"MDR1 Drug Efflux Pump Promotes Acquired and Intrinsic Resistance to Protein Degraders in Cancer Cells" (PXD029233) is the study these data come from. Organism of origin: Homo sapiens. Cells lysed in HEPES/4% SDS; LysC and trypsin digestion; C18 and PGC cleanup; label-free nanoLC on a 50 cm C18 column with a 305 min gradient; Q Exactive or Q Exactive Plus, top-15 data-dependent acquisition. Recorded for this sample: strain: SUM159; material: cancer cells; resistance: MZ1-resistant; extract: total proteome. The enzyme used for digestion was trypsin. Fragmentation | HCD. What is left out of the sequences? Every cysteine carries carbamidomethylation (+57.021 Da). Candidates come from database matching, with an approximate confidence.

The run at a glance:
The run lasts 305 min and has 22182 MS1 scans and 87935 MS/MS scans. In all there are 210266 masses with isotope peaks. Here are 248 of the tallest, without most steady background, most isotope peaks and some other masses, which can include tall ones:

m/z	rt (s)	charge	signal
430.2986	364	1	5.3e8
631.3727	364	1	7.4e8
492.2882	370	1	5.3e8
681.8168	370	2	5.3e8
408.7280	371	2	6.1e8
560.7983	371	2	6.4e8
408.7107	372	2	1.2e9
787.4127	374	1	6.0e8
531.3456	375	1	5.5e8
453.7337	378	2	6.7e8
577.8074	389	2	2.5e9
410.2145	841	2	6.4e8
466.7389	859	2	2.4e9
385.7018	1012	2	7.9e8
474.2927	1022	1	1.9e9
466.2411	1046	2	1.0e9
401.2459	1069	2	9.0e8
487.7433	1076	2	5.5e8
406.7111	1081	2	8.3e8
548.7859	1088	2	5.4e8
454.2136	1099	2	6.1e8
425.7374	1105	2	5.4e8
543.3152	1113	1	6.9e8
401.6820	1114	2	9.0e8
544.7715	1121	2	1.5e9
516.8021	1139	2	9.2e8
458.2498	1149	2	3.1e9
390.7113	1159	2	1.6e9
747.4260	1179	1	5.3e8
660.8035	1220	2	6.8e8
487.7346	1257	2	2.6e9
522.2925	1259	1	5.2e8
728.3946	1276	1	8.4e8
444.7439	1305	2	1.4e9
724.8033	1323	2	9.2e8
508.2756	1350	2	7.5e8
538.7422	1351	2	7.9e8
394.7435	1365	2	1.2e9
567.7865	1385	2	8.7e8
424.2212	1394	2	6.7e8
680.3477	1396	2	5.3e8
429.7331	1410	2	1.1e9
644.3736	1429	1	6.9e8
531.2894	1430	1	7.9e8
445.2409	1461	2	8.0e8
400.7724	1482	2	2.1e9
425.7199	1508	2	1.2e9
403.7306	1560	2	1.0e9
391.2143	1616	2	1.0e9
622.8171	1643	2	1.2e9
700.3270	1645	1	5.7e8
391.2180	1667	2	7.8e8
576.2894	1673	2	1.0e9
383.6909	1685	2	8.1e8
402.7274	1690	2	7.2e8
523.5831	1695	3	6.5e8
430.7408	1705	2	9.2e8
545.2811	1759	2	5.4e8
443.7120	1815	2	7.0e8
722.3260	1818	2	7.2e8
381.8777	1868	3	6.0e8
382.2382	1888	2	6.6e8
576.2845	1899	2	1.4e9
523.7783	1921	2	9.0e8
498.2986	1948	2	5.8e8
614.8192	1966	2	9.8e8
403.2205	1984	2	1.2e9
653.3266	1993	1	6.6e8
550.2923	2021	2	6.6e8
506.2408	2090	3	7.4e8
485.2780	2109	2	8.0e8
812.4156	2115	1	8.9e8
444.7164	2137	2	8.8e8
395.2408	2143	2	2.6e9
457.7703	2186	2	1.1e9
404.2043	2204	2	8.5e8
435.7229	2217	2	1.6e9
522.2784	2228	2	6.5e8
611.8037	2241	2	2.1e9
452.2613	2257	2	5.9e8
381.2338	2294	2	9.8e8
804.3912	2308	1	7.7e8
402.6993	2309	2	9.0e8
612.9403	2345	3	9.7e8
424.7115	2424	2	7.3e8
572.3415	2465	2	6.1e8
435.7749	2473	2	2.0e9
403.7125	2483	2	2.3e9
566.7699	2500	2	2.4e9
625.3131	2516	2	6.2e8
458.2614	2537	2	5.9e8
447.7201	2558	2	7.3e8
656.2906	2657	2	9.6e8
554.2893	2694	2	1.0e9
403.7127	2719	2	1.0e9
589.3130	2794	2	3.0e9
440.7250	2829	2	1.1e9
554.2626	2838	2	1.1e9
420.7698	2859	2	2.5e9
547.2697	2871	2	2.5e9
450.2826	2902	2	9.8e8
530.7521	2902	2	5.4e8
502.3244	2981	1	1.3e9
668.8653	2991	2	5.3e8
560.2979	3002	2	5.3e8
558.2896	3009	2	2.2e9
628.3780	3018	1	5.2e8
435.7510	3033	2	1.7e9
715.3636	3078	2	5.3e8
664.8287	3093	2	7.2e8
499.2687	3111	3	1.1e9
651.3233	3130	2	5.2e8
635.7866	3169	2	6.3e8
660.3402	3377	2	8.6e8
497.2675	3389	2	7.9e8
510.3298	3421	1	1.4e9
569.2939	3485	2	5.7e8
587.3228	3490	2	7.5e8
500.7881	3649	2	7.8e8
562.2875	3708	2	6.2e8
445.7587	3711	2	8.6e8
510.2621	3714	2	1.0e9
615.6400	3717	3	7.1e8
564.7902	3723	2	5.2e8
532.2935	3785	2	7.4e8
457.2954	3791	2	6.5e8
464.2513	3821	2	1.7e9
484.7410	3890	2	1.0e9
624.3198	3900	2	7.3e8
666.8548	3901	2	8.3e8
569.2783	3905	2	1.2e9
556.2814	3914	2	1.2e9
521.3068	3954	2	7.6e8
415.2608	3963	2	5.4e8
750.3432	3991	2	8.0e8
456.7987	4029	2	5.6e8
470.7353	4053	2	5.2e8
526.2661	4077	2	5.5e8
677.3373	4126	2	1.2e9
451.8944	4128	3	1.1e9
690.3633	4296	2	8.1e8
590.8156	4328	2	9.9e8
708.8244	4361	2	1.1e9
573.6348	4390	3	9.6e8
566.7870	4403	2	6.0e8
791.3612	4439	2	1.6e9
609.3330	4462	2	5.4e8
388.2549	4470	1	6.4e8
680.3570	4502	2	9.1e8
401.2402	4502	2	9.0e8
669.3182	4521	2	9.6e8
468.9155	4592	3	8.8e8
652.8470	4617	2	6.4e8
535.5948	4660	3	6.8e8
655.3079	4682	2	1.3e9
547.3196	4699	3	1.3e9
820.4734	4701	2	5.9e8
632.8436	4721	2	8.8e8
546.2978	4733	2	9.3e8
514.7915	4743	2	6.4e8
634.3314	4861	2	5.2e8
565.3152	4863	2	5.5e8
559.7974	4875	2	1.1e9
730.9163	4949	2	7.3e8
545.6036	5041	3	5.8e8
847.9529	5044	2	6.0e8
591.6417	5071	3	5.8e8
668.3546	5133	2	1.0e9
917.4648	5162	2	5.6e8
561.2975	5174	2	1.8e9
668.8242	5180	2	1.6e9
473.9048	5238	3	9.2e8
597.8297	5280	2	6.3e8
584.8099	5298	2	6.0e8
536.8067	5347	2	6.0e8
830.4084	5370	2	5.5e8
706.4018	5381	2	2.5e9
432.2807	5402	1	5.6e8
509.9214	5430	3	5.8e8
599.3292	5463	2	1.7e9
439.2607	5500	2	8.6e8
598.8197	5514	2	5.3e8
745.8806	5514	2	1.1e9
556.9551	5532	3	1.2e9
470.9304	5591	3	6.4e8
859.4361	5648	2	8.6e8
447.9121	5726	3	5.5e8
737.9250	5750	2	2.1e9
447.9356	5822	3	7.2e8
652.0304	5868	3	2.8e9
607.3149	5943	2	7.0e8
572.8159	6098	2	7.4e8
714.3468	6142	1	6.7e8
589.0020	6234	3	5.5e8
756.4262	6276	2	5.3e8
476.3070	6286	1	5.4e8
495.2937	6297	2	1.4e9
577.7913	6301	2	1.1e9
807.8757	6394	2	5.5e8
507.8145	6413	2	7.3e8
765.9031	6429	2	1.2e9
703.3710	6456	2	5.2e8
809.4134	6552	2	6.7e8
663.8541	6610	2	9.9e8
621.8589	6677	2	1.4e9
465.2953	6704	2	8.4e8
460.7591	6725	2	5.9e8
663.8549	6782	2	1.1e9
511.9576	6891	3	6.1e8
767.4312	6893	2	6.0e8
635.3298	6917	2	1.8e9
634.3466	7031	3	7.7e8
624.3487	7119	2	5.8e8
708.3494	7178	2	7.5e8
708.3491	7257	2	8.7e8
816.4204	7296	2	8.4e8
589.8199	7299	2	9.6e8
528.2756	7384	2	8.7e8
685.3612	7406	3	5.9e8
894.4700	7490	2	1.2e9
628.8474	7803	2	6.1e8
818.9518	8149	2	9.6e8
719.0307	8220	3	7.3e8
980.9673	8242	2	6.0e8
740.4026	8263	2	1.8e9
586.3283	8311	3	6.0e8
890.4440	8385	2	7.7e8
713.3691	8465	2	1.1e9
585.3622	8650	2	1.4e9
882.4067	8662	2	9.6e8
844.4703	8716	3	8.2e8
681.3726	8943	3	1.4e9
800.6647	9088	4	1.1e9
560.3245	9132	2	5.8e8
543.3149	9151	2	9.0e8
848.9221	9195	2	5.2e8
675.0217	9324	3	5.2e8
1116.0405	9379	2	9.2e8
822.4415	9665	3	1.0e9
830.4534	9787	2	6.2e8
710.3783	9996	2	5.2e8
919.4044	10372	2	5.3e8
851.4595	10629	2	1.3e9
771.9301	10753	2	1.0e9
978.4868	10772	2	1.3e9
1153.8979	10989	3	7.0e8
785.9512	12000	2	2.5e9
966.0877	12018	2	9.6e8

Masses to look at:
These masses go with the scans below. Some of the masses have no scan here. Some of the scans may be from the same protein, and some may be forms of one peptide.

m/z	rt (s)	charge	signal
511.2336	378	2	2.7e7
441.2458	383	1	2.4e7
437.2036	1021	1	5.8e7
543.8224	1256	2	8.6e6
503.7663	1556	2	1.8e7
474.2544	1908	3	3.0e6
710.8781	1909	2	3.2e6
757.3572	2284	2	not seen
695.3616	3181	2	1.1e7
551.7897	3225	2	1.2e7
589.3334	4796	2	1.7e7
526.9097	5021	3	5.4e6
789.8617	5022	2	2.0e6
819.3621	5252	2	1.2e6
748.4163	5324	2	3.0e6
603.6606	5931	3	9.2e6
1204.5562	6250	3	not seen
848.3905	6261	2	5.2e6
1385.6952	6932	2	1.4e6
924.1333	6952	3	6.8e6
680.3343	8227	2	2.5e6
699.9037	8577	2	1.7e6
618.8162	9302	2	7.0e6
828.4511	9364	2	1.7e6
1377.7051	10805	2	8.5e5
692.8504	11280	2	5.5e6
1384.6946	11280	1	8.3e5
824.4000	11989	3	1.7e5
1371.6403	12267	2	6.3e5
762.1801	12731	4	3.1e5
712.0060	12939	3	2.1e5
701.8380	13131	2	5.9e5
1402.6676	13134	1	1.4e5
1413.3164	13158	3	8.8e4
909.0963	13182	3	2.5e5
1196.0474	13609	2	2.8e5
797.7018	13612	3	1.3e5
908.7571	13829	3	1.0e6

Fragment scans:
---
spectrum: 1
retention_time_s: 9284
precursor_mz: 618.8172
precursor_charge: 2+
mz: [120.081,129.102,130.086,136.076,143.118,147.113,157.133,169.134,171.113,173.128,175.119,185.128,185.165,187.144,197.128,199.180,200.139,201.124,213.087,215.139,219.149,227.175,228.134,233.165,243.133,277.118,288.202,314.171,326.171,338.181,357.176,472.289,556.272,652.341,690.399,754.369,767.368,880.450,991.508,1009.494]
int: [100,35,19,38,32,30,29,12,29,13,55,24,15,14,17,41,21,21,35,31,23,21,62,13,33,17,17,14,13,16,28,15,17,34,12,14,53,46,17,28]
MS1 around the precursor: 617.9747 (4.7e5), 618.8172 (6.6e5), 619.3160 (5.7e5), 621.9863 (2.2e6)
Identified fragments: b2 = 228.134 | y1 = 175.119 | y6 = 880.450 | Y immonium = 136.076 | b3 = 357.176 | y7 = 1009.494 | a2 = 200.139 | y2 = 288.202
Peptide: NLEGWWYIR
Chance of being right: 65%

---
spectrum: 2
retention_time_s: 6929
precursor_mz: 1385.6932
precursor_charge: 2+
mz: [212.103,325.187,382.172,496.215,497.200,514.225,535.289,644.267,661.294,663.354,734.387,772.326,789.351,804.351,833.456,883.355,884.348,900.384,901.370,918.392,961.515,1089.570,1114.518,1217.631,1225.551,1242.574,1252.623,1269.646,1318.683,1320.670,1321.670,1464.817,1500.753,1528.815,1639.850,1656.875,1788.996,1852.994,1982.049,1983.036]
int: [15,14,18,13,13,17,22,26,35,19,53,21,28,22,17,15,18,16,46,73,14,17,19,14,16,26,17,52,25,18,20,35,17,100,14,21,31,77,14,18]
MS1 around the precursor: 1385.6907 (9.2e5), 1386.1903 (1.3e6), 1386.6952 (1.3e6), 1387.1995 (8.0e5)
Identified fragments: y13 = 1528.815 | y16 = 1852.994 | b8 = 918.392 | y6 = 734.387 | b8-17 = 901.370 | y13-64 = 1464.817 | b6 = 661.294 | y16-64 = 1788.996 | b7 = 789.351 | b11 = 1242.574 | b6-17 = 644.267 | y11 = 1318.683 | y4 = 535.289 | b7-17 = 772.326 | y14 = 1656.875 | y5 = 663.354 | b10 = 1114.518 | y17 isotope = 1983.036 | b4-18 = 382.172 | y7 = 833.456 | y9 = 1089.570 | b5 = 514.225 | b11-17 = 1225.551 | b8-18 = 900.384 | b2 = 212.103 | internal PVQ = 325.187 | y10 = 1217.631 | y14-17 = 1639.850 | y8 = 961.515 | y17 = 1982.049 | b5-18 = 496.215 | b5-17 = 497.200
Peptide: NPSTNFQEPVQPLTQQQVAQM(+15.99)QLK
Chance of being right: 99%

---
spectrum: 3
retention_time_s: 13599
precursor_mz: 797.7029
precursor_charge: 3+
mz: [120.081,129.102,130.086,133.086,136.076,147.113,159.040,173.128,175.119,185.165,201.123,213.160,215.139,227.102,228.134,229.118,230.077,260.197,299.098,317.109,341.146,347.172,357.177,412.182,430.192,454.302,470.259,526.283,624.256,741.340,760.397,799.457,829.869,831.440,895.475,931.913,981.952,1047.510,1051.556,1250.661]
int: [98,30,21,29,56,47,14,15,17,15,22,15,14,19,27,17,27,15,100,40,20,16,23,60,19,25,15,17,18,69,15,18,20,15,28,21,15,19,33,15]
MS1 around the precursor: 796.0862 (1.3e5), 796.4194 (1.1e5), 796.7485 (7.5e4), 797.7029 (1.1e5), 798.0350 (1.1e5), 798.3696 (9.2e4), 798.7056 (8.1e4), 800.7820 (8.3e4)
Identified fragments: b3-18 = 299.098 | F immonium = 120.081 | b4-18 = 412.182 | y1 = 147.113 | b3 = 317.109 | y1-18 = 129.102 | b2 = 230.077 | internal SI = 201.123 | y16^2 = 931.913 | y1-17 = 130.086 | y14^2 = 829.869 | b4 = 430.192 | y9 = 1047.510 | y2 = 260.197 | y6 = 760.397 | internal IV-28 = 185.165 | internal SI-28 = 173.128 | internal IV = 213.160 | y7 = 831.440 | b1 = 159.040
Peptide: (+43.01)-DASIVGFFDDSFSEAHSEFLK
Chance of being right: 90%

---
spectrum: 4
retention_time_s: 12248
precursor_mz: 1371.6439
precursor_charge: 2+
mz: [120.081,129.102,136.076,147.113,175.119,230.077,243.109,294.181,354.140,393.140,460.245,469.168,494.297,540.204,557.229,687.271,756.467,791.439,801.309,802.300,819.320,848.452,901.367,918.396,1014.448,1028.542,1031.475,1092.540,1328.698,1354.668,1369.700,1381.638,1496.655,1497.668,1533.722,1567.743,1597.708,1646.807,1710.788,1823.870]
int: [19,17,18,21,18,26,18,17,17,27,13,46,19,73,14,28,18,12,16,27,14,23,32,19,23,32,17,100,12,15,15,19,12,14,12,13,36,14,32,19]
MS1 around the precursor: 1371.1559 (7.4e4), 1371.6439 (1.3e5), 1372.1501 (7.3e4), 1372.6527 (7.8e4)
Identified fragments: y10 = 1092.540 | b5-17 = 540.204 | b4-17 = 469.168 | y15 = 1597.708 | b8-17 = 901.367 | y16 = 1710.788 | y10-64 = 1028.542 | b6-17 = 687.271 | b7-17 = 802.300 | y8 = 848.452 | b9-17 = 1014.448 | y1 = 147.113 | F immonium = 120.081 | y4 = 494.297 | b8 = 918.396 | y13 = 1381.638 | y17 = 1823.870 | b2 = 243.109 | y2 = 294.181 | b3-17 = 354.140 | b9 = 1031.475 | y1-18 = 129.102 | b7-18 = 801.309 | y14 isotope = 1497.668 | b5 = 557.229 | b7 = 819.320 | y14 = 1496.655
Peptide: QNQDAFDVIITDSSDPM(+15.99)GPAESLFK isolated at M+1
Chance of being right: 98%

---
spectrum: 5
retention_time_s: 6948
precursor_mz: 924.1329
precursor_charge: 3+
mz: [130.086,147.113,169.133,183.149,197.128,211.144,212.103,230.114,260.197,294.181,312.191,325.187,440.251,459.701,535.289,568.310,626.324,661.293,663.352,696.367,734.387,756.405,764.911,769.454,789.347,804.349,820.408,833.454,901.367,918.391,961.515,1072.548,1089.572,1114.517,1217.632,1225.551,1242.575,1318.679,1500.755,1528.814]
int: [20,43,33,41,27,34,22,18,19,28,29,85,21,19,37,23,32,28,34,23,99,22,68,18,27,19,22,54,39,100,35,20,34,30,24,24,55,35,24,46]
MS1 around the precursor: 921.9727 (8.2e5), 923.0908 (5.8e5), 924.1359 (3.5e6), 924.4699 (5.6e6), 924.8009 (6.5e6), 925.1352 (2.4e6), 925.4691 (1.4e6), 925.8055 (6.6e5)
The same neutral mass as scan 2, in a different charge state and at about the same time. The peaks in common include that scan's y5, y6, y7, y8, y9, y10, y11 and y13.
Identified fragments: b8 = 918.391 | y6 = 734.387 | internal PVQ = 325.187 | y13^2 = 764.911 | b11 = 1242.575 | y7 = 833.454 | y13 = 1528.814 | y1 = 147.113 | internal PL-28 = 183.149 | b8-17 = 901.367 | y4 = 535.289 | y11 = 1318.679 | y8 = 961.515 | y5 = 663.352 | internal PL = 211.144 | y9 = 1089.572 | internal PV-28 = 169.133 | b10 = 1114.517 | internal PLT = 312.191 | b6 = 661.293 | internal PLT-18 = 294.181 | internal PV = 197.128 | b7 = 789.347 | y10 = 1217.632 | b11-17 = 1225.551 | internal PLTQQQ = 696.367 | internal PLTQQ = 568.310 | y13-17^2 = 756.405 | b2 = 212.103 | internal QPLT = 440.251 | y1-17 = 130.086 | y9-17 = 1072.548 | y2 = 260.197 | internal TQ = 230.114 | y7-64 = 769.454
Peptide: NPSTNFQEPVQPLTQQQVAQM(+15.99)QLK
Chance of being right: 99%

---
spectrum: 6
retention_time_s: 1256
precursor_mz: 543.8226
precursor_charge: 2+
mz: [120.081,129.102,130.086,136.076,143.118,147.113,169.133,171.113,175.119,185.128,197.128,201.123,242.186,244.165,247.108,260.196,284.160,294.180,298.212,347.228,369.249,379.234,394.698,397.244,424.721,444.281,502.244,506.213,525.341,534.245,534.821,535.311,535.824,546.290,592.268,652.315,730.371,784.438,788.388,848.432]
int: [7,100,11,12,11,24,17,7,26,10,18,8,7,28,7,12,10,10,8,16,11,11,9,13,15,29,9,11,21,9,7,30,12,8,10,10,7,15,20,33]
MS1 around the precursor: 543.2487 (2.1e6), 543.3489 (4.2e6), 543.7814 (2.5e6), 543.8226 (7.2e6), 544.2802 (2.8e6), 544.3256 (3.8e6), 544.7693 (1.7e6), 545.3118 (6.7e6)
Identified fragments: no assignments
Peptide: none found

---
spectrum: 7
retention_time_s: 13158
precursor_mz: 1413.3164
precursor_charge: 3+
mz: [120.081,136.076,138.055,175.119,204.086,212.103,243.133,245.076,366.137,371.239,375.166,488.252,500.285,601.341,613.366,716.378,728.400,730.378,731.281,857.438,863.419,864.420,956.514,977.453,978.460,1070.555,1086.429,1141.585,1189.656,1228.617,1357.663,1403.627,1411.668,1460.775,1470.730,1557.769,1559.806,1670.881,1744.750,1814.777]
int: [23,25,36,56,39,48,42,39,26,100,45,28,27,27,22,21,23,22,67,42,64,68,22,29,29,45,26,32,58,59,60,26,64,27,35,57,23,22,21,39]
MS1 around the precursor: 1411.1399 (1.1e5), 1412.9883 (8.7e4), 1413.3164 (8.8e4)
Identified fragments: y3 = 371.239 | y12 = 1357.663 | y11 = 1228.617 | y14 = 1557.769 | y1 = 175.119 | y9 = 1070.555 | internal LE = 243.133 | y7 = 857.438 | b15 = 1814.777 | internal ED = 245.076 | y13 = 1470.730 | y10 = 1141.585 | y4 = 500.285 | b9 = 1086.429 | y6 = 728.400 | F immonium = 120.081 | y15 = 1670.881 | y5 = 613.366 | y8 = 956.514
Peptide: RENSEDPEESWENLVSDEDFSALSLESANVEDLEPVR isolated at M+2
Chance of being right: 85%

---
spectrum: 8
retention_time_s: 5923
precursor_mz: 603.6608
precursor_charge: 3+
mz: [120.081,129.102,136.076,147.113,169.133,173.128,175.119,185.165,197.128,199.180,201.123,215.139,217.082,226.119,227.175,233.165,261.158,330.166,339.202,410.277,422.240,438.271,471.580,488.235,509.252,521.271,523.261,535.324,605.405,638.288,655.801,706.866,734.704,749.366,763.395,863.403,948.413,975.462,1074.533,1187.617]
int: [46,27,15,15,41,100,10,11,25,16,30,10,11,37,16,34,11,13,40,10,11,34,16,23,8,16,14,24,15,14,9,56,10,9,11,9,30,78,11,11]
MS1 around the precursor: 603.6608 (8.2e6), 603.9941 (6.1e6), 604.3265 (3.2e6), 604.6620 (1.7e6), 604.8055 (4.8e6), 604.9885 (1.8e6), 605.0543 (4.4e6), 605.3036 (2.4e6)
Identified fragments: a2 = 173.128 | y8 = 975.462 | y12^2 = 706.866 | internal PQL = 339.202 | internal VPQL = 438.271 | b2 = 201.123 | y1-18 = 129.102 | internal PVPQL = 535.324 | y8^2 = 488.235 | y1 = 147.113 | y10 = 1187.617 | internal PVPQ = 422.240 | y9 = 1074.533 | y6 = 749.366
Peptide: SLPVPQLVPETEDEKK
Chance of being right: 90%

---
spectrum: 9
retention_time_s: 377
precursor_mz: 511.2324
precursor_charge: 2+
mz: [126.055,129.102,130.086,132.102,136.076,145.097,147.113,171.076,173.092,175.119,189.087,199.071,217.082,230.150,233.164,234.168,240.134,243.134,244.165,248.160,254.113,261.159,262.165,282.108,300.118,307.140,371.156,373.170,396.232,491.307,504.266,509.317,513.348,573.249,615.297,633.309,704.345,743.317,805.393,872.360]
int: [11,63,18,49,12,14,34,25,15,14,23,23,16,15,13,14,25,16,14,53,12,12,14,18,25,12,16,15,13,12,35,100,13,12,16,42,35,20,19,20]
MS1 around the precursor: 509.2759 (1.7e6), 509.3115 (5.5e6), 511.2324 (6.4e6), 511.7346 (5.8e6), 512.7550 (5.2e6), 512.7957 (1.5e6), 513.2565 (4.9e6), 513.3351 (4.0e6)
Identified fragments: y1-18 = 129.102 | y1 = 147.113 | b6-18 = 743.317 | y1-17 = 130.086 | y2 = 261.159
Peptide: (+43.01)-TVIEDCNK
Chance of being right: 35%
Alternatives: SETSHM(+15.99)SVK [10%]
Another sequence also explains some of the peaks.

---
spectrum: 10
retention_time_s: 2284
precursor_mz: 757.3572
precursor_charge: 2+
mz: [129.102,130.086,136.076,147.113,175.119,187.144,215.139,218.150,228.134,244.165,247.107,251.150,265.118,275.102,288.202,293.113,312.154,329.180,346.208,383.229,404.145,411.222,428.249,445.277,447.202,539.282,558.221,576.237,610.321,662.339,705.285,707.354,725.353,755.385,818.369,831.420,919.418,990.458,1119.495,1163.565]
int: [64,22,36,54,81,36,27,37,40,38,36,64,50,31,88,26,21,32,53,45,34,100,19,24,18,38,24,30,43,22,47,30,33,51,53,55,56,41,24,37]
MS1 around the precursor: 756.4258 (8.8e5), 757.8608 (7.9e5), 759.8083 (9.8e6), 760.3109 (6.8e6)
Identified fragments: y1-18 = 129.102 | y8 = 831.420 | y1 = 147.113 | b8-17 = 990.458 | precursor-64^2 = 725.353 | y1-17 = 130.086 | y12^2 = 662.339
Peptide: (+43.01)-M(+15.99)HNQIPQVTSDGK
Chance of being right: 35%
Alternatives: HIEEGLGRNMSDR [15%]
Another sequence also explains some of the peaks.

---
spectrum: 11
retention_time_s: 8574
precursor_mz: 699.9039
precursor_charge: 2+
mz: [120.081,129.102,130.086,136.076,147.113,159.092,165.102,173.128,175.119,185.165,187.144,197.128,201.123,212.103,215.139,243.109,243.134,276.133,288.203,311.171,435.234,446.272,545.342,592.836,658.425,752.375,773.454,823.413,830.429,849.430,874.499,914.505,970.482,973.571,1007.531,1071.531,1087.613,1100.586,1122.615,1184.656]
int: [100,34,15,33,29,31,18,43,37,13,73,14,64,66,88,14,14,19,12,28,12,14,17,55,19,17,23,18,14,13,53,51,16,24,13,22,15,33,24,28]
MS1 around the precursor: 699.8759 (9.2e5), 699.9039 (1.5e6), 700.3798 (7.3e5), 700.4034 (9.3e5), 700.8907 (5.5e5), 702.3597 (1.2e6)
Identified fragments: b2 = 215.139 | a2 = 187.144 | y11^2 = 592.836 | y8 = 874.499 | y1 = 175.119 | internal PNV = 311.171 | y11 = 1184.656 | y9 = 973.571 | y7 = 773.454 | y6 = 658.425 | y5 = 545.342 | y10 = 1087.613 | b2-18 = 197.128 | y4 = 446.272
Peptide: LTPNVTDIVSIAR
Chance of being right: 99%
Likely co-fragmented peptide: TLITFAGM(+15.99)IPYR (2+, m/z 699.88): y3 = 435.234 | y6 = 752.375 | y7 = 823.413 | y8 = 970.482 | y9 = 1071.531

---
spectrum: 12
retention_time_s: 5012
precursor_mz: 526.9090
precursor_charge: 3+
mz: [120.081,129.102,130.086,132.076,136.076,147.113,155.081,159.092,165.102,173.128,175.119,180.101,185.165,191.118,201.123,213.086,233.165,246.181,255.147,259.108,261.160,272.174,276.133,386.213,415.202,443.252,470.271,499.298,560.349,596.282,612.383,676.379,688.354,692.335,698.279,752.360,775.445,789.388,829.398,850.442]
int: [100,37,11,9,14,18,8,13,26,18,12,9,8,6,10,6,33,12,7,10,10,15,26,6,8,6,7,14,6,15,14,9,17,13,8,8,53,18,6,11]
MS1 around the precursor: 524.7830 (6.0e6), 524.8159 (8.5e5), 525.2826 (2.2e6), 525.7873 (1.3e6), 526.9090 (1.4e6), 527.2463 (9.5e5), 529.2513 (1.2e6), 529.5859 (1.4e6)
Identified fragments: F immonium = 120.081 | y10^2 = 596.282 | y6 = 692.335 | y1 = 175.119 | y7^2 = 415.202 | y7 = 829.398
Peptide: NCLTNFHGMDLTR
Chance of being right: 90%

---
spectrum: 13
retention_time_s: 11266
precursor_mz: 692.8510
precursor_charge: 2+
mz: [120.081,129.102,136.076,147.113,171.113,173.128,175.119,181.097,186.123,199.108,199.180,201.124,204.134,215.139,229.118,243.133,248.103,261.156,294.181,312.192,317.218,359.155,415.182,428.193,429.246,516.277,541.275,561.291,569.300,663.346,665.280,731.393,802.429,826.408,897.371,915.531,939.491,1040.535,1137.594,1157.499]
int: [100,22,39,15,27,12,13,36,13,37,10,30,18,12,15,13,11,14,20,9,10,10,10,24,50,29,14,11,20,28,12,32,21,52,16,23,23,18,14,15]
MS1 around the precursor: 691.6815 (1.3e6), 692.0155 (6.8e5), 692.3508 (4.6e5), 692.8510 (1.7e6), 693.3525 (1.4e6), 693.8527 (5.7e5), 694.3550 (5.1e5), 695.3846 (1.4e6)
Identified fragments: F immonium = 120.081 | y7 = 826.408 | y4 = 429.246 | Y immonium = 136.076 | internal PT = 199.108 | internal PT-18 = 181.097 | y5 = 516.277 | y6 = 663.346 | internal PT-28 = 171.113 | b4-18 = 428.193 | y8 = 939.491 | y1-18 = 129.102 | y10^2 = 569.300 | internal PTI-18 = 294.181 | y9 = 1040.535 | y1 = 147.113 | y10 = 1137.594 | b5-18 = 541.275 | y2 = 261.156 | internal TI = 215.139 | b2 = 248.103 | internal PTI = 312.192
Peptide: (+43.01)-GFPTIYFSPANK
Chance of being right: 85%

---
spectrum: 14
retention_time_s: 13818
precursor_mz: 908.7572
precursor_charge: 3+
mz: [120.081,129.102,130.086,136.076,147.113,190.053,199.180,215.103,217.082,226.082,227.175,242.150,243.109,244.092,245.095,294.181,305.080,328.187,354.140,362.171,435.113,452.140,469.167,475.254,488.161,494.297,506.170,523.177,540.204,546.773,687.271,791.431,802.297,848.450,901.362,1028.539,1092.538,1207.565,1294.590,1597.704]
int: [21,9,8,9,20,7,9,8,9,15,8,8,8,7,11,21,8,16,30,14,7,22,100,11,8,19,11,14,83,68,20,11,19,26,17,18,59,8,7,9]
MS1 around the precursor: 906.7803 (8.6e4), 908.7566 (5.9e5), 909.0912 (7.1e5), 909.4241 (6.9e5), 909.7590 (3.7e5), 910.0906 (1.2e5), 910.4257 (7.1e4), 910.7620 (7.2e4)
Identified fragments: b4 = 469.167 | b5 = 540.204 | y10^2 = 546.773 | y10 = 1092.538 | b3 = 354.140 | y8 = 848.450 | b4-17 = 452.140 | y2 = 294.181 | F immonium = 120.081 | y1 = 147.113 | b6 = 687.271 | b7 = 802.297 | y4 = 494.297 | y10-64 = 1028.539 | b8 = 901.362 | internal DVI = 328.187 | b2 = 226.082 | internal FDV = 362.171 | b5-17 = 523.177 | internal PM(+15.99) = 245.095 | y7 = 791.431 | internal FDVI = 475.254 | y15 = 1597.704 | y1-18 = 129.102 | internal TD = 217.082 | internal II-28 = 199.180 | y11 = 1207.565 | y1-17 = 130.086 | internal II = 227.175 | internal NQ = 243.109 | internal DV = 215.103 | internal QD = 244.092 | y12 = 1294.590
Peptide: (-17.03)-QNQDAFDVIITDSSDPM(+15.99)GPAESLFK
Chance of being right: 90%

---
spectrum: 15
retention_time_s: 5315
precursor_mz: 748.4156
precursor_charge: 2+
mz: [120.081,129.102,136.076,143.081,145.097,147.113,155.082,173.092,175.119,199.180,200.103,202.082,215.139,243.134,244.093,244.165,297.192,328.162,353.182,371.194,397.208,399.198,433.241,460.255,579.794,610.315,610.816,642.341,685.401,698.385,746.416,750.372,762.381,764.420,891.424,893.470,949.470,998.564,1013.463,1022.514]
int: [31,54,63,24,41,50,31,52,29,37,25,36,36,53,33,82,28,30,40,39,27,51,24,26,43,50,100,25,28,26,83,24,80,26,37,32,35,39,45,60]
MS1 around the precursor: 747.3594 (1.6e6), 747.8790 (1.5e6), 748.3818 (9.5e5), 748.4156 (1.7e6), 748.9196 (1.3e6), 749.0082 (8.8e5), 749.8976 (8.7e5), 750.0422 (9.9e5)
Identified fragments: y2 = 244.165 | y1-18 = 129.102 | b4 = 399.198 | y1 = 147.113 | y10 = 998.564 | b3 = 328.162 | y7 = 685.401 | b2 = 200.103 | b1 = 143.081
Peptide: (+43.01)-VGQAVDVVGQAGKPK
Chance of being right: 85%

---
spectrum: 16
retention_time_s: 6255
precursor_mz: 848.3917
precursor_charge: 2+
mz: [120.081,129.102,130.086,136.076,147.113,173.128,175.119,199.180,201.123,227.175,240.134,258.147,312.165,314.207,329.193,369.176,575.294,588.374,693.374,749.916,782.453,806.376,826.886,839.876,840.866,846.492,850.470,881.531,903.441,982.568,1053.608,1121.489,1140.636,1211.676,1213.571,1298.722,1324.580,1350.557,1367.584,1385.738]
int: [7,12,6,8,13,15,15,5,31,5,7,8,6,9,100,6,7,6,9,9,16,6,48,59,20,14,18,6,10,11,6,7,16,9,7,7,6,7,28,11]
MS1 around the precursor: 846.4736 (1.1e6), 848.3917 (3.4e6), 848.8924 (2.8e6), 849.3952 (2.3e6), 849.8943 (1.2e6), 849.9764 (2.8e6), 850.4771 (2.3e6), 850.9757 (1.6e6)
Identified fragments: y3 = 329.193 | precursor-17^2 = 839.876 | b12 = 1367.584 | y1 = 175.119 | a1 = 129.102 | Y immonium = 136.076 | b12-17 = 1350.557 | b4 = 575.294 | F immonium = 120.081 | y11 = 1121.489 | y3-17 = 312.165 | y8 = 806.376
Peptide: (+43.01)-IFRDGEEAGAYDGPR
Chance of being right: 30%

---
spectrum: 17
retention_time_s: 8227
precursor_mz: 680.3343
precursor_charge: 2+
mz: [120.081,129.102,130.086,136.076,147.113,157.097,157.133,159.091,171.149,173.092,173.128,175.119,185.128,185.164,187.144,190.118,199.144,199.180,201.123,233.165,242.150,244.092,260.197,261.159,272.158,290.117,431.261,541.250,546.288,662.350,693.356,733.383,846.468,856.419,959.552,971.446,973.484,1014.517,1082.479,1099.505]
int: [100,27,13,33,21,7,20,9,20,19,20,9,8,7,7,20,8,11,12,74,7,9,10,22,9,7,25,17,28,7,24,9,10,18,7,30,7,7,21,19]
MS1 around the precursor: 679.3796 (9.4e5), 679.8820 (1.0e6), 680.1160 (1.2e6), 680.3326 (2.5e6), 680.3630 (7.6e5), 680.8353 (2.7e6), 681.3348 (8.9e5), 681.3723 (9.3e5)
Identified fragments: F immonium = 120.081 | a2 = 233.165 | Y immonium = 136.076 | y8 = 971.446 | y5 = 546.288 | y1-18 = 129.102 | y4 = 431.261 | y6 = 693.356 | b2 = 261.159 | y1 = 147.113 | y9 = 1099.505 | y7 = 856.419 | y9-18^2 = 541.250 | y1-17 = 130.086 | y2 = 260.197 | internal QD = 244.092 | internal LQ = 242.150
Peptide: FLQDYFDGNLK
Chance of being right: 99%

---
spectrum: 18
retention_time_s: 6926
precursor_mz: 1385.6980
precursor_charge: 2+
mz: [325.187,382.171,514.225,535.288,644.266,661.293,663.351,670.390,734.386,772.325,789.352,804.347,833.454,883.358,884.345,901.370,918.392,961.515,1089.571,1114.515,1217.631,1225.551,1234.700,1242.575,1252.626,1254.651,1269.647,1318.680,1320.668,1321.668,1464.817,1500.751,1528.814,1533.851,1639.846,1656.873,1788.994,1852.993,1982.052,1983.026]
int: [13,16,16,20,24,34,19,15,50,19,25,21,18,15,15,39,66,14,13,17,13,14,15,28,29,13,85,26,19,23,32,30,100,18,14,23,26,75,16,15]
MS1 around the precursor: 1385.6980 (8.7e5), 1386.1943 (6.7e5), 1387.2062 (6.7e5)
Same neutral mass as scan 5, in a different charge state and at about the same time. Shared peaks include scan 5's y5, y6, y7, y8, y9, y10, y11 and y13.
Identified fragments: y13 = 1528.814 | y16 = 1852.993 | b8 = 918.392 | y6 = 734.386 | b8-17 = 901.370 | b6 = 661.293 | y13-64 = 1464.817 | b11 = 1242.575 | y11 = 1318.680 | y16-64 = 1788.994 | b7 = 789.352 | b6-17 = 644.266 | y14 = 1656.873 | y4 = 535.288 | y5 = 663.351 | b7-17 = 772.325 | y7 = 833.454 | b10 = 1114.515 | y17 = 1982.052 | b5 = 514.225 | b4-18 = 382.171 | y6-64 = 670.390 | y14-17 = 1639.846 | y8 = 961.515 | b11-17 = 1225.551 | y10 = 1217.631 | y9 = 1089.571 | internal PVQ = 325.187
Peptide: NPSTNFQEPVQPLTQQQVAQM(+15.99)QLK
Chance of being right: 99%

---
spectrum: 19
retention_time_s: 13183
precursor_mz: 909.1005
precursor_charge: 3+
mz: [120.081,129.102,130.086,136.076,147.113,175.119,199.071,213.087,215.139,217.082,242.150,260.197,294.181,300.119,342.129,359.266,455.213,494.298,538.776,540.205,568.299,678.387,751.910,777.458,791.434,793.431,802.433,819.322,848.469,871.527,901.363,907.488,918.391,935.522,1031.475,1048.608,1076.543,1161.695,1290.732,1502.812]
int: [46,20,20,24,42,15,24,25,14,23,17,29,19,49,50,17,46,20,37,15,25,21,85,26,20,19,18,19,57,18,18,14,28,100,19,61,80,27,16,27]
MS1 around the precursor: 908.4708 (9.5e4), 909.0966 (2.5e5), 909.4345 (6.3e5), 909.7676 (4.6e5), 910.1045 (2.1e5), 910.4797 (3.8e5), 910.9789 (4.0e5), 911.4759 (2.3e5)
Compared with scan 14, this peptide measures about 1.03 Da heavier. Shared peaks include scan 14's y1, y2, y4 and y7.
Identified fragments: y10 = 1076.543 | internal SDP = 300.119 | F immonium = 120.081 | y1 = 147.113 | y10^2 = 538.776 | b8 = 918.391 | y1-17 = 130.086 | y4 = 494.298 | y1-18 = 129.102 | y7 = 791.434 | y2 = 294.181 | b9 = 1031.475 | b7 = 819.322 | b8-17 = 901.363 | b5-17 = 540.205
Peptide: QNQDAFDVIITDSSDPMGPAESLFK
Chance of being right: 90%

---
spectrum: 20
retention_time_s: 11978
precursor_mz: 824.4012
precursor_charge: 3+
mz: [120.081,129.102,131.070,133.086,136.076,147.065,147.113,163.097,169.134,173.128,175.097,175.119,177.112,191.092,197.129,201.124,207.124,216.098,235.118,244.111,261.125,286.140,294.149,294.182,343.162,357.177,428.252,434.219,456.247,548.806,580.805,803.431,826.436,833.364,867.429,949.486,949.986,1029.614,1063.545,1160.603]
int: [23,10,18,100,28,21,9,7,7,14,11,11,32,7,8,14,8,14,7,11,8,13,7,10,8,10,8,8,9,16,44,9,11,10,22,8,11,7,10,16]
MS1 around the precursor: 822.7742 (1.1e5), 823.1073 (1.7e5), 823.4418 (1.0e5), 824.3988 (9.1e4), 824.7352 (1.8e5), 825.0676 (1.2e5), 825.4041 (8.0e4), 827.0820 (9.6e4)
Identified fragments: y10^2 = 580.805 | Y immonium = 136.076 | F immonium = 120.081 | y7 = 867.429 | y10 = 1160.603 | y10-64^2 = 548.806 | b2 = 216.098 | y9 = 1063.545 | b7 = 833.364 | internal PPV = 294.182 | y1-18 = 129.102 | y7-64 = 803.431 | y1 = 147.113 | y7^2 = 434.219 | y2 = 294.149
Peptide: SQEDPYLSIYDPPVPDFTIM(+15.99)K
Chance of being right: 90%

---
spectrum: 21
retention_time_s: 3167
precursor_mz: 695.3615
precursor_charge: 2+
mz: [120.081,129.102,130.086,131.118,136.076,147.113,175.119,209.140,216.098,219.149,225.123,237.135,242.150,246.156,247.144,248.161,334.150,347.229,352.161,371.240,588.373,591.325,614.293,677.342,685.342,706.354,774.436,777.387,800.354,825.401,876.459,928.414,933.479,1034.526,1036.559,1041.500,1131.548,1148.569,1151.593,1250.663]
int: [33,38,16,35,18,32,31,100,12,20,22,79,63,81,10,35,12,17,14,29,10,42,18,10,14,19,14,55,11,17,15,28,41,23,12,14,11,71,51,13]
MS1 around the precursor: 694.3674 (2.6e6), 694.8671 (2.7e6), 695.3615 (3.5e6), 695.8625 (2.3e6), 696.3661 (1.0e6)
Identified fragments: y11 = 1148.569 | b2 = 242.150 | y7 = 777.387 | y5 = 591.325 | y9 = 933.479 | y1 = 175.119 | y3 = 371.240 | y10 = 1034.526 | b2-17 = 225.123 | y6 = 706.354 | Y immonium = 136.076 | y8 = 876.459 | y11-17 = 1131.548
Peptide: LQNTGVADGYPVR
Chance of being right: 99%
Likely co-fragmented peptide: HVDYVADQIVTK (2+, m/z 694.37): y1 = 147.113 | b2 = 237.135 | y2 = 248.161 | y3 = 347.229 | b3 = 352.161 | y5 = 588.373 | b5 = 614.293 | y7 = 774.436 | b7 = 800.354 | b8 = 928.414 | b9 = 1041.500 | y10 = 1151.593 | y11 = 1250.663

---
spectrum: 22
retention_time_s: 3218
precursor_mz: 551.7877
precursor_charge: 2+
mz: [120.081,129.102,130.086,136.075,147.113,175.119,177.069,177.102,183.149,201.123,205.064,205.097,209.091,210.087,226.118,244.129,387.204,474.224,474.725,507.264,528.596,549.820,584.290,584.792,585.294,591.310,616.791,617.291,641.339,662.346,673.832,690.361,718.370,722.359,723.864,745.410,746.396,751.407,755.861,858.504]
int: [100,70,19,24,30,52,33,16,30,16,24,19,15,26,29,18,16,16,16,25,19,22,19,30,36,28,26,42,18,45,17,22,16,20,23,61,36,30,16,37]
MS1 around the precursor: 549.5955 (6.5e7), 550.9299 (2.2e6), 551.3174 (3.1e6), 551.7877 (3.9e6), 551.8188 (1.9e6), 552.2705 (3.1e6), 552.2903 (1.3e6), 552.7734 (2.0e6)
Identified fragments: F immonium = 120.081 | y1-18 = 129.102 | y8 = 751.407 | y1 = 147.113 | b2 = 205.097 | y1-17 = 130.086 | a2 = 177.102
Peptide: FGFGFGGTGKK
Chance of being right: 65%

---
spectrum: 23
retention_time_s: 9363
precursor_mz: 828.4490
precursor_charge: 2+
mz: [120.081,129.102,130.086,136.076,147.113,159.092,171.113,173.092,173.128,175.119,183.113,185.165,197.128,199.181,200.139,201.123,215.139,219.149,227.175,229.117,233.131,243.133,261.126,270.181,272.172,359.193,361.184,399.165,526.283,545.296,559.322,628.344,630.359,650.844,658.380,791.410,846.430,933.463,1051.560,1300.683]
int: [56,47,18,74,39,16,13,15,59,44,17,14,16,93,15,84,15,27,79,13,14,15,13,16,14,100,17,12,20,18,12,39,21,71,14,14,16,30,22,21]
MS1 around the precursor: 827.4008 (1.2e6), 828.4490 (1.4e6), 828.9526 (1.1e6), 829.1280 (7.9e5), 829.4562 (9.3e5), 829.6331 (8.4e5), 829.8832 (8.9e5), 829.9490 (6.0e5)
Identified fragments: y3 = 359.193 | a2 = 199.181 | b2 = 227.175 | y12^2 = 650.844 | y1-18 = 129.102 | y1 = 147.113 | y12 = 1300.683 | y5 = 545.296 | y1-17 = 130.086 | y6 = 658.380
Peptide: LLEPADM(+15.99)VLLSVPDK
Chance of being right: 90%

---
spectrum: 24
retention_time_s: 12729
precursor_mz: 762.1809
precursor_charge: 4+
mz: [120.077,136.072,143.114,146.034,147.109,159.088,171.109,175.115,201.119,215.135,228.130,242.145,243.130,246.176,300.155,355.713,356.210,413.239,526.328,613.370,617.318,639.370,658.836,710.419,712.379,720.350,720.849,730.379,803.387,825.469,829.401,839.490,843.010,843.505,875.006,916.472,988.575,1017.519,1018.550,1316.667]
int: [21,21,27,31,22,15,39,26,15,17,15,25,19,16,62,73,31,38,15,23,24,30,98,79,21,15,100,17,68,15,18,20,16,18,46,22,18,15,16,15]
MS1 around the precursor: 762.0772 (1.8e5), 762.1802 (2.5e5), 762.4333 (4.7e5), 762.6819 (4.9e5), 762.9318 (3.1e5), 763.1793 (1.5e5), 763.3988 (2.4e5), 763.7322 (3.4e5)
Identified fragments: y6 = 710.419 | y6^2 = 355.713 | y15^2 = 875.006 | y5 = 613.370 | y14^2 = 839.490 | b9 = 829.401 | y17^2 = 988.575 | y15-64^2 isotope = 843.505 | y15-64^2 = 843.010
Peptide: TGSLEAAQALQNLALM(+15.99)RPELVIPPVLER
Chance of being right: 60%

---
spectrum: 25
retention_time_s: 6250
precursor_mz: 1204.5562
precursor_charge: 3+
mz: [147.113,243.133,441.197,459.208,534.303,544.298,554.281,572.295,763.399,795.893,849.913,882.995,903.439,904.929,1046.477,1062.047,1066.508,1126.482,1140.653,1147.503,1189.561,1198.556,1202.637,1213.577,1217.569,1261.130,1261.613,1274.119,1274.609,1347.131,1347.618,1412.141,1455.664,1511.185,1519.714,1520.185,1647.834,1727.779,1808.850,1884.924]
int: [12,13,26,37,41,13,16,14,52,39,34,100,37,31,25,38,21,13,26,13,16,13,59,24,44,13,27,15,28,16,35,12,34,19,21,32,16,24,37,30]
Identified fragments: y23^2 = 1217.569 | b4 = 459.208 | y25^2 = 1347.618 | y27^2 = 1455.664 | b4-18 = 441.197 | y28^2 = 1519.714 | y28-17^2 = 1511.185 | b5-18 = 554.281 | y24^2 = 1274.119 | b5 = 572.295 | b2 = 243.133 | y11 = 1147.503 | a5 = 544.298 | y1 = 147.113 | y26^2 = 1412.141
Peptide: IEDTIQSEM(+15.99)LGTQETEVEASRVPESEAEGTEAK isolated at M+2
Chance of being right: 50%
Alternatives: IEDTIQ(+0.98)SEM(+15.99)LGTQETEVEASRVPESEAEGTEAK isolated at M+1 [40%]
A deamidated peptide is hard to tell from a heavier isotope of the unmodified one.

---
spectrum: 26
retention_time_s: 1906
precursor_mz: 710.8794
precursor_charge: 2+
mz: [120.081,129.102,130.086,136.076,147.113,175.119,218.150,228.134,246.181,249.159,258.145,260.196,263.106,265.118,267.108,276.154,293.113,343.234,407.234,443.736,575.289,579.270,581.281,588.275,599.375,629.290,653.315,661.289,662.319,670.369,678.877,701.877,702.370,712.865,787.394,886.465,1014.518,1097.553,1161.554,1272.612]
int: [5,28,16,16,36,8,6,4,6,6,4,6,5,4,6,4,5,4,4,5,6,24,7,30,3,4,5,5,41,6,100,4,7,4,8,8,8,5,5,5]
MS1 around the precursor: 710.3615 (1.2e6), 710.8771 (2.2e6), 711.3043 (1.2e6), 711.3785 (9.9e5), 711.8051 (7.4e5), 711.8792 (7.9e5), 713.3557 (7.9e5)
Identified fragments: precursor-64^2 = 678.877 | y1 = 147.113 | y1-18 = 129.102 | y1-17 = 130.086 | b8 = 886.465 | b9 = 1014.518 | b7 = 787.394 | precursor-17^2 = 702.370 | b10^2 = 581.281 | y2 = 260.196 | b10 = 1161.554 | b8^2 = 443.736 | b10-64 = 1097.553 | precursor-18^2 = 701.877 | y3-64 = 343.234 | y3 = 407.234
Peptide: RTVETEAVQM(+15.99)LK
Chance of being right: 90%

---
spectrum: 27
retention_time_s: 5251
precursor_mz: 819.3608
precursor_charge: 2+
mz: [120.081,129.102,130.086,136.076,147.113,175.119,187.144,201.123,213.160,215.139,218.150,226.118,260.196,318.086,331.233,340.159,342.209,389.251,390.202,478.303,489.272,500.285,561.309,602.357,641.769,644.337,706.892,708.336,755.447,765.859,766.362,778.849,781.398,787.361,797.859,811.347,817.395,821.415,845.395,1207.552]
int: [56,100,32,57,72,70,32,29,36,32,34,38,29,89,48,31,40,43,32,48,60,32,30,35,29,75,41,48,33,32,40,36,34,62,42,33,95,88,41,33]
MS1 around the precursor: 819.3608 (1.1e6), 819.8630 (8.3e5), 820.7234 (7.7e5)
Identified fragments: b2 = 318.086 | y6-64 = 644.337 | y1 = 175.119 | precursor-64^2 = 787.361 | F immonium = 120.081 | y6 = 708.336 | y3 = 389.251 | y7 = 845.395 | y7-64 = 781.398 | y10 = 1207.552
Peptide: (+43.01)-NCLTNFHGM(+15.99)DLTR
Chance of being right: 85%

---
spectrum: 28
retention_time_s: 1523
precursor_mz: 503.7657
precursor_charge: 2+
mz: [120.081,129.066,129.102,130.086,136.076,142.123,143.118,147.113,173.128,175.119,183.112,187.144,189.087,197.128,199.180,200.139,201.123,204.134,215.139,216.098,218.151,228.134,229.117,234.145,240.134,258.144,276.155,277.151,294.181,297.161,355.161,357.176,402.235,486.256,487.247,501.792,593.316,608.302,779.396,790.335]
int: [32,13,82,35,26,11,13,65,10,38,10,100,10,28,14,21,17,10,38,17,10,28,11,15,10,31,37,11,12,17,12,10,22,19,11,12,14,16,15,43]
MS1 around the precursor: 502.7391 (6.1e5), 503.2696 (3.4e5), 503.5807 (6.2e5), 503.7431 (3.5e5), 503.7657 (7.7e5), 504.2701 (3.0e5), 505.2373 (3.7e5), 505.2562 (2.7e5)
Identified fragments: a1 = 129.102 | y1 = 147.113 | y1-17 = 130.086 | b2 = 228.134 | a2 = 200.139 | y6 = 779.396 | b3 = 357.176
Peptide: (+43.01)-IAELM(+15.99)DKK
Chance of being right: 25%
Alternatives: GAVAM(+15.99)AETLK [10%]
Another sequence also explains some of the peaks.

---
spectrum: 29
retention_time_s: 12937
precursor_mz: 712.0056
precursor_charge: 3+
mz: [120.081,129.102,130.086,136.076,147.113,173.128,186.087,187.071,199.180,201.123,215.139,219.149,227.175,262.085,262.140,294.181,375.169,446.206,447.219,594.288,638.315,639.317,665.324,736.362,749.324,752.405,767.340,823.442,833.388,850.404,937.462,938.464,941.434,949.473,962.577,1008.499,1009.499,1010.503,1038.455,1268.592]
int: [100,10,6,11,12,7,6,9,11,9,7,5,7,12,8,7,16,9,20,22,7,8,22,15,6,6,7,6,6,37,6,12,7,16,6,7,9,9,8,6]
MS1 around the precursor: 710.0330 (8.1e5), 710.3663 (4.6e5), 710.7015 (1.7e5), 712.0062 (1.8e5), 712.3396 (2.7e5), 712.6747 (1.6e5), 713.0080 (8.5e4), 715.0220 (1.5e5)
Identified fragments: F immonium = 120.081 | y8 = 850.404 | y5 = 594.288 | y6 = 665.324 | y4 = 447.219 | y9 = 949.473 | b3 = 375.169 | y7 = 736.362 | y1 = 147.113 | b2 = 262.085 | y1-18 = 129.102 | b4 = 446.206 | b10 = 1038.455 | y2 = 262.140 | b7 = 767.340 | internal NA = 186.087 | y12 = 1268.592 | b7-18 = 749.324 | y1-17 = 130.086
Peptide: M(+15.99)NLASSFVN(+0.98)GFVNAAFGQDK
Chance of being right: 95%

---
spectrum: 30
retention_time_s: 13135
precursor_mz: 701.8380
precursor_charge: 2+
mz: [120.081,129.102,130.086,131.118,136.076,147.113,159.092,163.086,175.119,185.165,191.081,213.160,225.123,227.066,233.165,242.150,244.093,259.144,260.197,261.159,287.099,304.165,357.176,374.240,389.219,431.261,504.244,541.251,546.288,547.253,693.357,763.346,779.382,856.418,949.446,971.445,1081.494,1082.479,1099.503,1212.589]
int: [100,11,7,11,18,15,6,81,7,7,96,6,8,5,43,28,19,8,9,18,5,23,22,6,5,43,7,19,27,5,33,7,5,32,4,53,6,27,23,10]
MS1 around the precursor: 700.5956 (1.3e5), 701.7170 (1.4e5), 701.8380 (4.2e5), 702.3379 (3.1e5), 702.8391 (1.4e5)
Relative to scan 17, the neutral mass is about 43.01 Da heavier. Shared peaks include that scan's y1, y2, y4, y5, y6, y7, y8 and y9. Shifted by that mass: scan 17's b2 to 304.165.
Identified fragments: F immonium = 120.081 | b1 = 191.081 | a1 = 163.086 | y8 = 971.445 | y4 = 431.261 | y6 = 693.357 | y7 = 856.418 | internal LQ = 242.150 | y9-17 = 1082.479 | y5 = 546.288 | y9 = 1099.503 | b2 = 304.165 | internal LQD = 357.176 | y9-18^2 = 541.251 | internal QD = 244.093 | Y immonium = 136.076 | y1 = 147.113 | y1-18 = 129.102 | y10 = 1212.589 | y2 = 260.197 | y1-17 = 130.086 | y3 = 374.240 | y9-18 = 1081.494 | internal DGN = 287.099 | b4 = 547.253
Peptide: (+43.01)-FLQDYFDGNLK
Chance of being right: 85%

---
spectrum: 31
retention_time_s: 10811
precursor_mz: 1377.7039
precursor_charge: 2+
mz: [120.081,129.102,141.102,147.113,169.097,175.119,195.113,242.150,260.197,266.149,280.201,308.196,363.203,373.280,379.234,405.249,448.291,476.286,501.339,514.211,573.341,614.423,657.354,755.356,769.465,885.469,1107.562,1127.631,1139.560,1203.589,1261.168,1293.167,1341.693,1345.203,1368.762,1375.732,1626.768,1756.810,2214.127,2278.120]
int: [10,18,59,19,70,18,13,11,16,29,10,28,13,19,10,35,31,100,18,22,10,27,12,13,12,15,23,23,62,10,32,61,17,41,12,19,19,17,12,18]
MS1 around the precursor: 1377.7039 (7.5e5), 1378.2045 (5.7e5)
Identified fragments: b5 = 476.286 | b2 = 169.097 | y20^2 = 1139.560 | y23^2 = 1293.167 | a2 = 141.102 | precursor-64^2 = 1345.203 | internal PPPL = 405.249 | a5 = 448.291 | b3 = 266.149 | internal PPL = 308.196 | y5 = 614.423 | y20-64^2 = 1107.562 | y10 = 1127.631 | internal PTAED = 514.211 | y1 = 147.113 | b15 = 1626.768 | y3 = 373.280 | y4 = 501.339 | y20 = 2278.120 | y1-18 = 129.102 | y24^2 = 1341.693 | y2 = 260.197 | internal PP = 195.113 | b4 = 363.203 | b8 = 769.465 | y20-64 = 2214.127 | internal IQ = 242.150 | b6 = 573.341
Peptide: APPPLPPVYSM(+15.99)ETETPTAEDIQLLK isolated at M+1
Chance of being right: 99%

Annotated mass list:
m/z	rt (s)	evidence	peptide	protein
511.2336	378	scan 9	(+43.01)-TVIEDCNK (only a guess)	NUF2, if the peptide is right
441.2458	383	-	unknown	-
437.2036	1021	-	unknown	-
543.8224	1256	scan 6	unknown	-
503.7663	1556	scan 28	(+43.01)-IAELM(+15.99)DKK (only a guess)	DPYD, if the peptide is right
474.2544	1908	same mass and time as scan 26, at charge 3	RTVETEAVQM(+15.99)LK	PPP2R5D
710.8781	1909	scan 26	RTVETEAVQM(+15.99)LK	PPP2R5D
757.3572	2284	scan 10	(+43.01)-M(+15.99)HNQIPQVTSDGK (only a guess)	DDX1, if the peptide is right
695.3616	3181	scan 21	LQNTGVADGYPVR	PALLD
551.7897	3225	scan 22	FGFGFGGTGKK (uncertain)	DDX1, if the peptide is right
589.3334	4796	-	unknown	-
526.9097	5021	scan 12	NCLTNFHGMDLTR	RPS3A
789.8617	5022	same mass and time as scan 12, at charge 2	NCLTNFHGMDLTR	RPS3A
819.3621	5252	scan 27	(+43.01)-NCLTNFHGM(+15.99)DLTR	RPS3A
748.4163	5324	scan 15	(+43.01)-VGQAVDVVGQAGKPK	PSMD2
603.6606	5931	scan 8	SLPVPQLVPETEDEKK	ACOT7
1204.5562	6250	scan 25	IEDTIQSEM(+15.99)LGTQETEVEASRVPESEAEGTEAK isolated at M+2 (uncertain)	EHBP1L1
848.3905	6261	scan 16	(+43.01)-IFRDGEEAGAYDGPR (only a guess)	PDIA3, if the peptide is right
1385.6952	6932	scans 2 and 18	NPSTNFQEPVQPLTQQQVAQM(+15.99)QLK	SRM
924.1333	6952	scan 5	NPSTNFQEPVQPLTQQQVAQM(+15.99)QLK	SRM
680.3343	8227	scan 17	FLQDYFDGNLK	PDIA3
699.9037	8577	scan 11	LTPNVTDIVSIAR	DPYD
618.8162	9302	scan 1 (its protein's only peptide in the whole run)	NLEGWWYIR (uncertain)	SH3PXD2A, if the peptide is right (rests on one peptide)
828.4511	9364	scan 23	LLEPADM(+15.99)VLLSVPDK	EHBP1L1
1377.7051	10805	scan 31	APPPLPPVYSM(+15.99)ETETPTAEDIQLLK isolated at M+1	PPP2R5D
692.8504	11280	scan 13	(+43.01)-GFPTIYFSPANK	PDIA3
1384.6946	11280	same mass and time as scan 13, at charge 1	(+43.01)-GFPTIYFSPANK	PDIA3
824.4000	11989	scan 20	SQEDPYLSIYDPPVPDFTIM(+15.99)K	MPI
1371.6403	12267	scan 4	QNQDAFDVIITDSSDPM(+15.99)GPAESLFK isolated at M+1	SRM
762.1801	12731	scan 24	TGSLEAAQALQNLALM(+15.99)RPELVIPPVLER (uncertain)	PSME4, if the peptide is right
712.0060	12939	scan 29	M(+15.99)NLASSFVN(+0.98)GFVNAAFGQDK	PSMD2
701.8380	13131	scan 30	(+43.01)-FLQDYFDGNLK	PDIA3
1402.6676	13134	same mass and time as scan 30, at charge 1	(+43.01)-FLQDYFDGNLK	PDIA3
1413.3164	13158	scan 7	RENSEDPEESWENLVSDEDFSALSLESANVEDLEPVR isolated at M+2	DHX29
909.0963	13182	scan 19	QNQDAFDVIITDSSDPMGPAESLFK	SRM
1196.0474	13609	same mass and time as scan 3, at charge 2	(+43.01)-DASIVGFFDDSFSEAHSEFLK	PDIA3
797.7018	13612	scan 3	(+43.01)-DASIVGFFDDSFSEAHSEFLK	PDIA3
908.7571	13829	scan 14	(-17.03)-QNQDAFDVIITDSSDPM(+15.99)GPAESLFK	SRM

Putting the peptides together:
- Scans 2, 4, 5, 14, 18 and 19: 2 peptides of Spermidine synthase (SRM, P19623). These scans cover residues 162-186 and 254-277 of its 302 residues.
- Scans 3, 13, 17 and 30: 3 peptides of Protein disulfide-isomerase A3 (PDIA3, P30101). These scans cover residues 153-173, 352-362 and 449-460 of its 505 residues. Scan 16 may belong here too.
- Scans 15 and 29: 2 peptides of 26S proteasome non-ATPase regulatory subunit 2 (PSMD2, Q13200). These scans cover residues 370-389 and 846-860 of its 908 residues.
- Scans 23 and 25: 2 peptides of EH domain-binding protein 1-like protein 1 (EHBP1L1, Q8N3D4). These scans cover residues 690-722 and 1113-1127 of its 1523 residues.
- Scans 26 and 31: 2 peptides of Serine/threonine-protein phosphatase 2A 56 kDa regulatory subunit delta isoform (PPP2R5D, Q14738). These scans cover residues 524-560 of its 602 residues.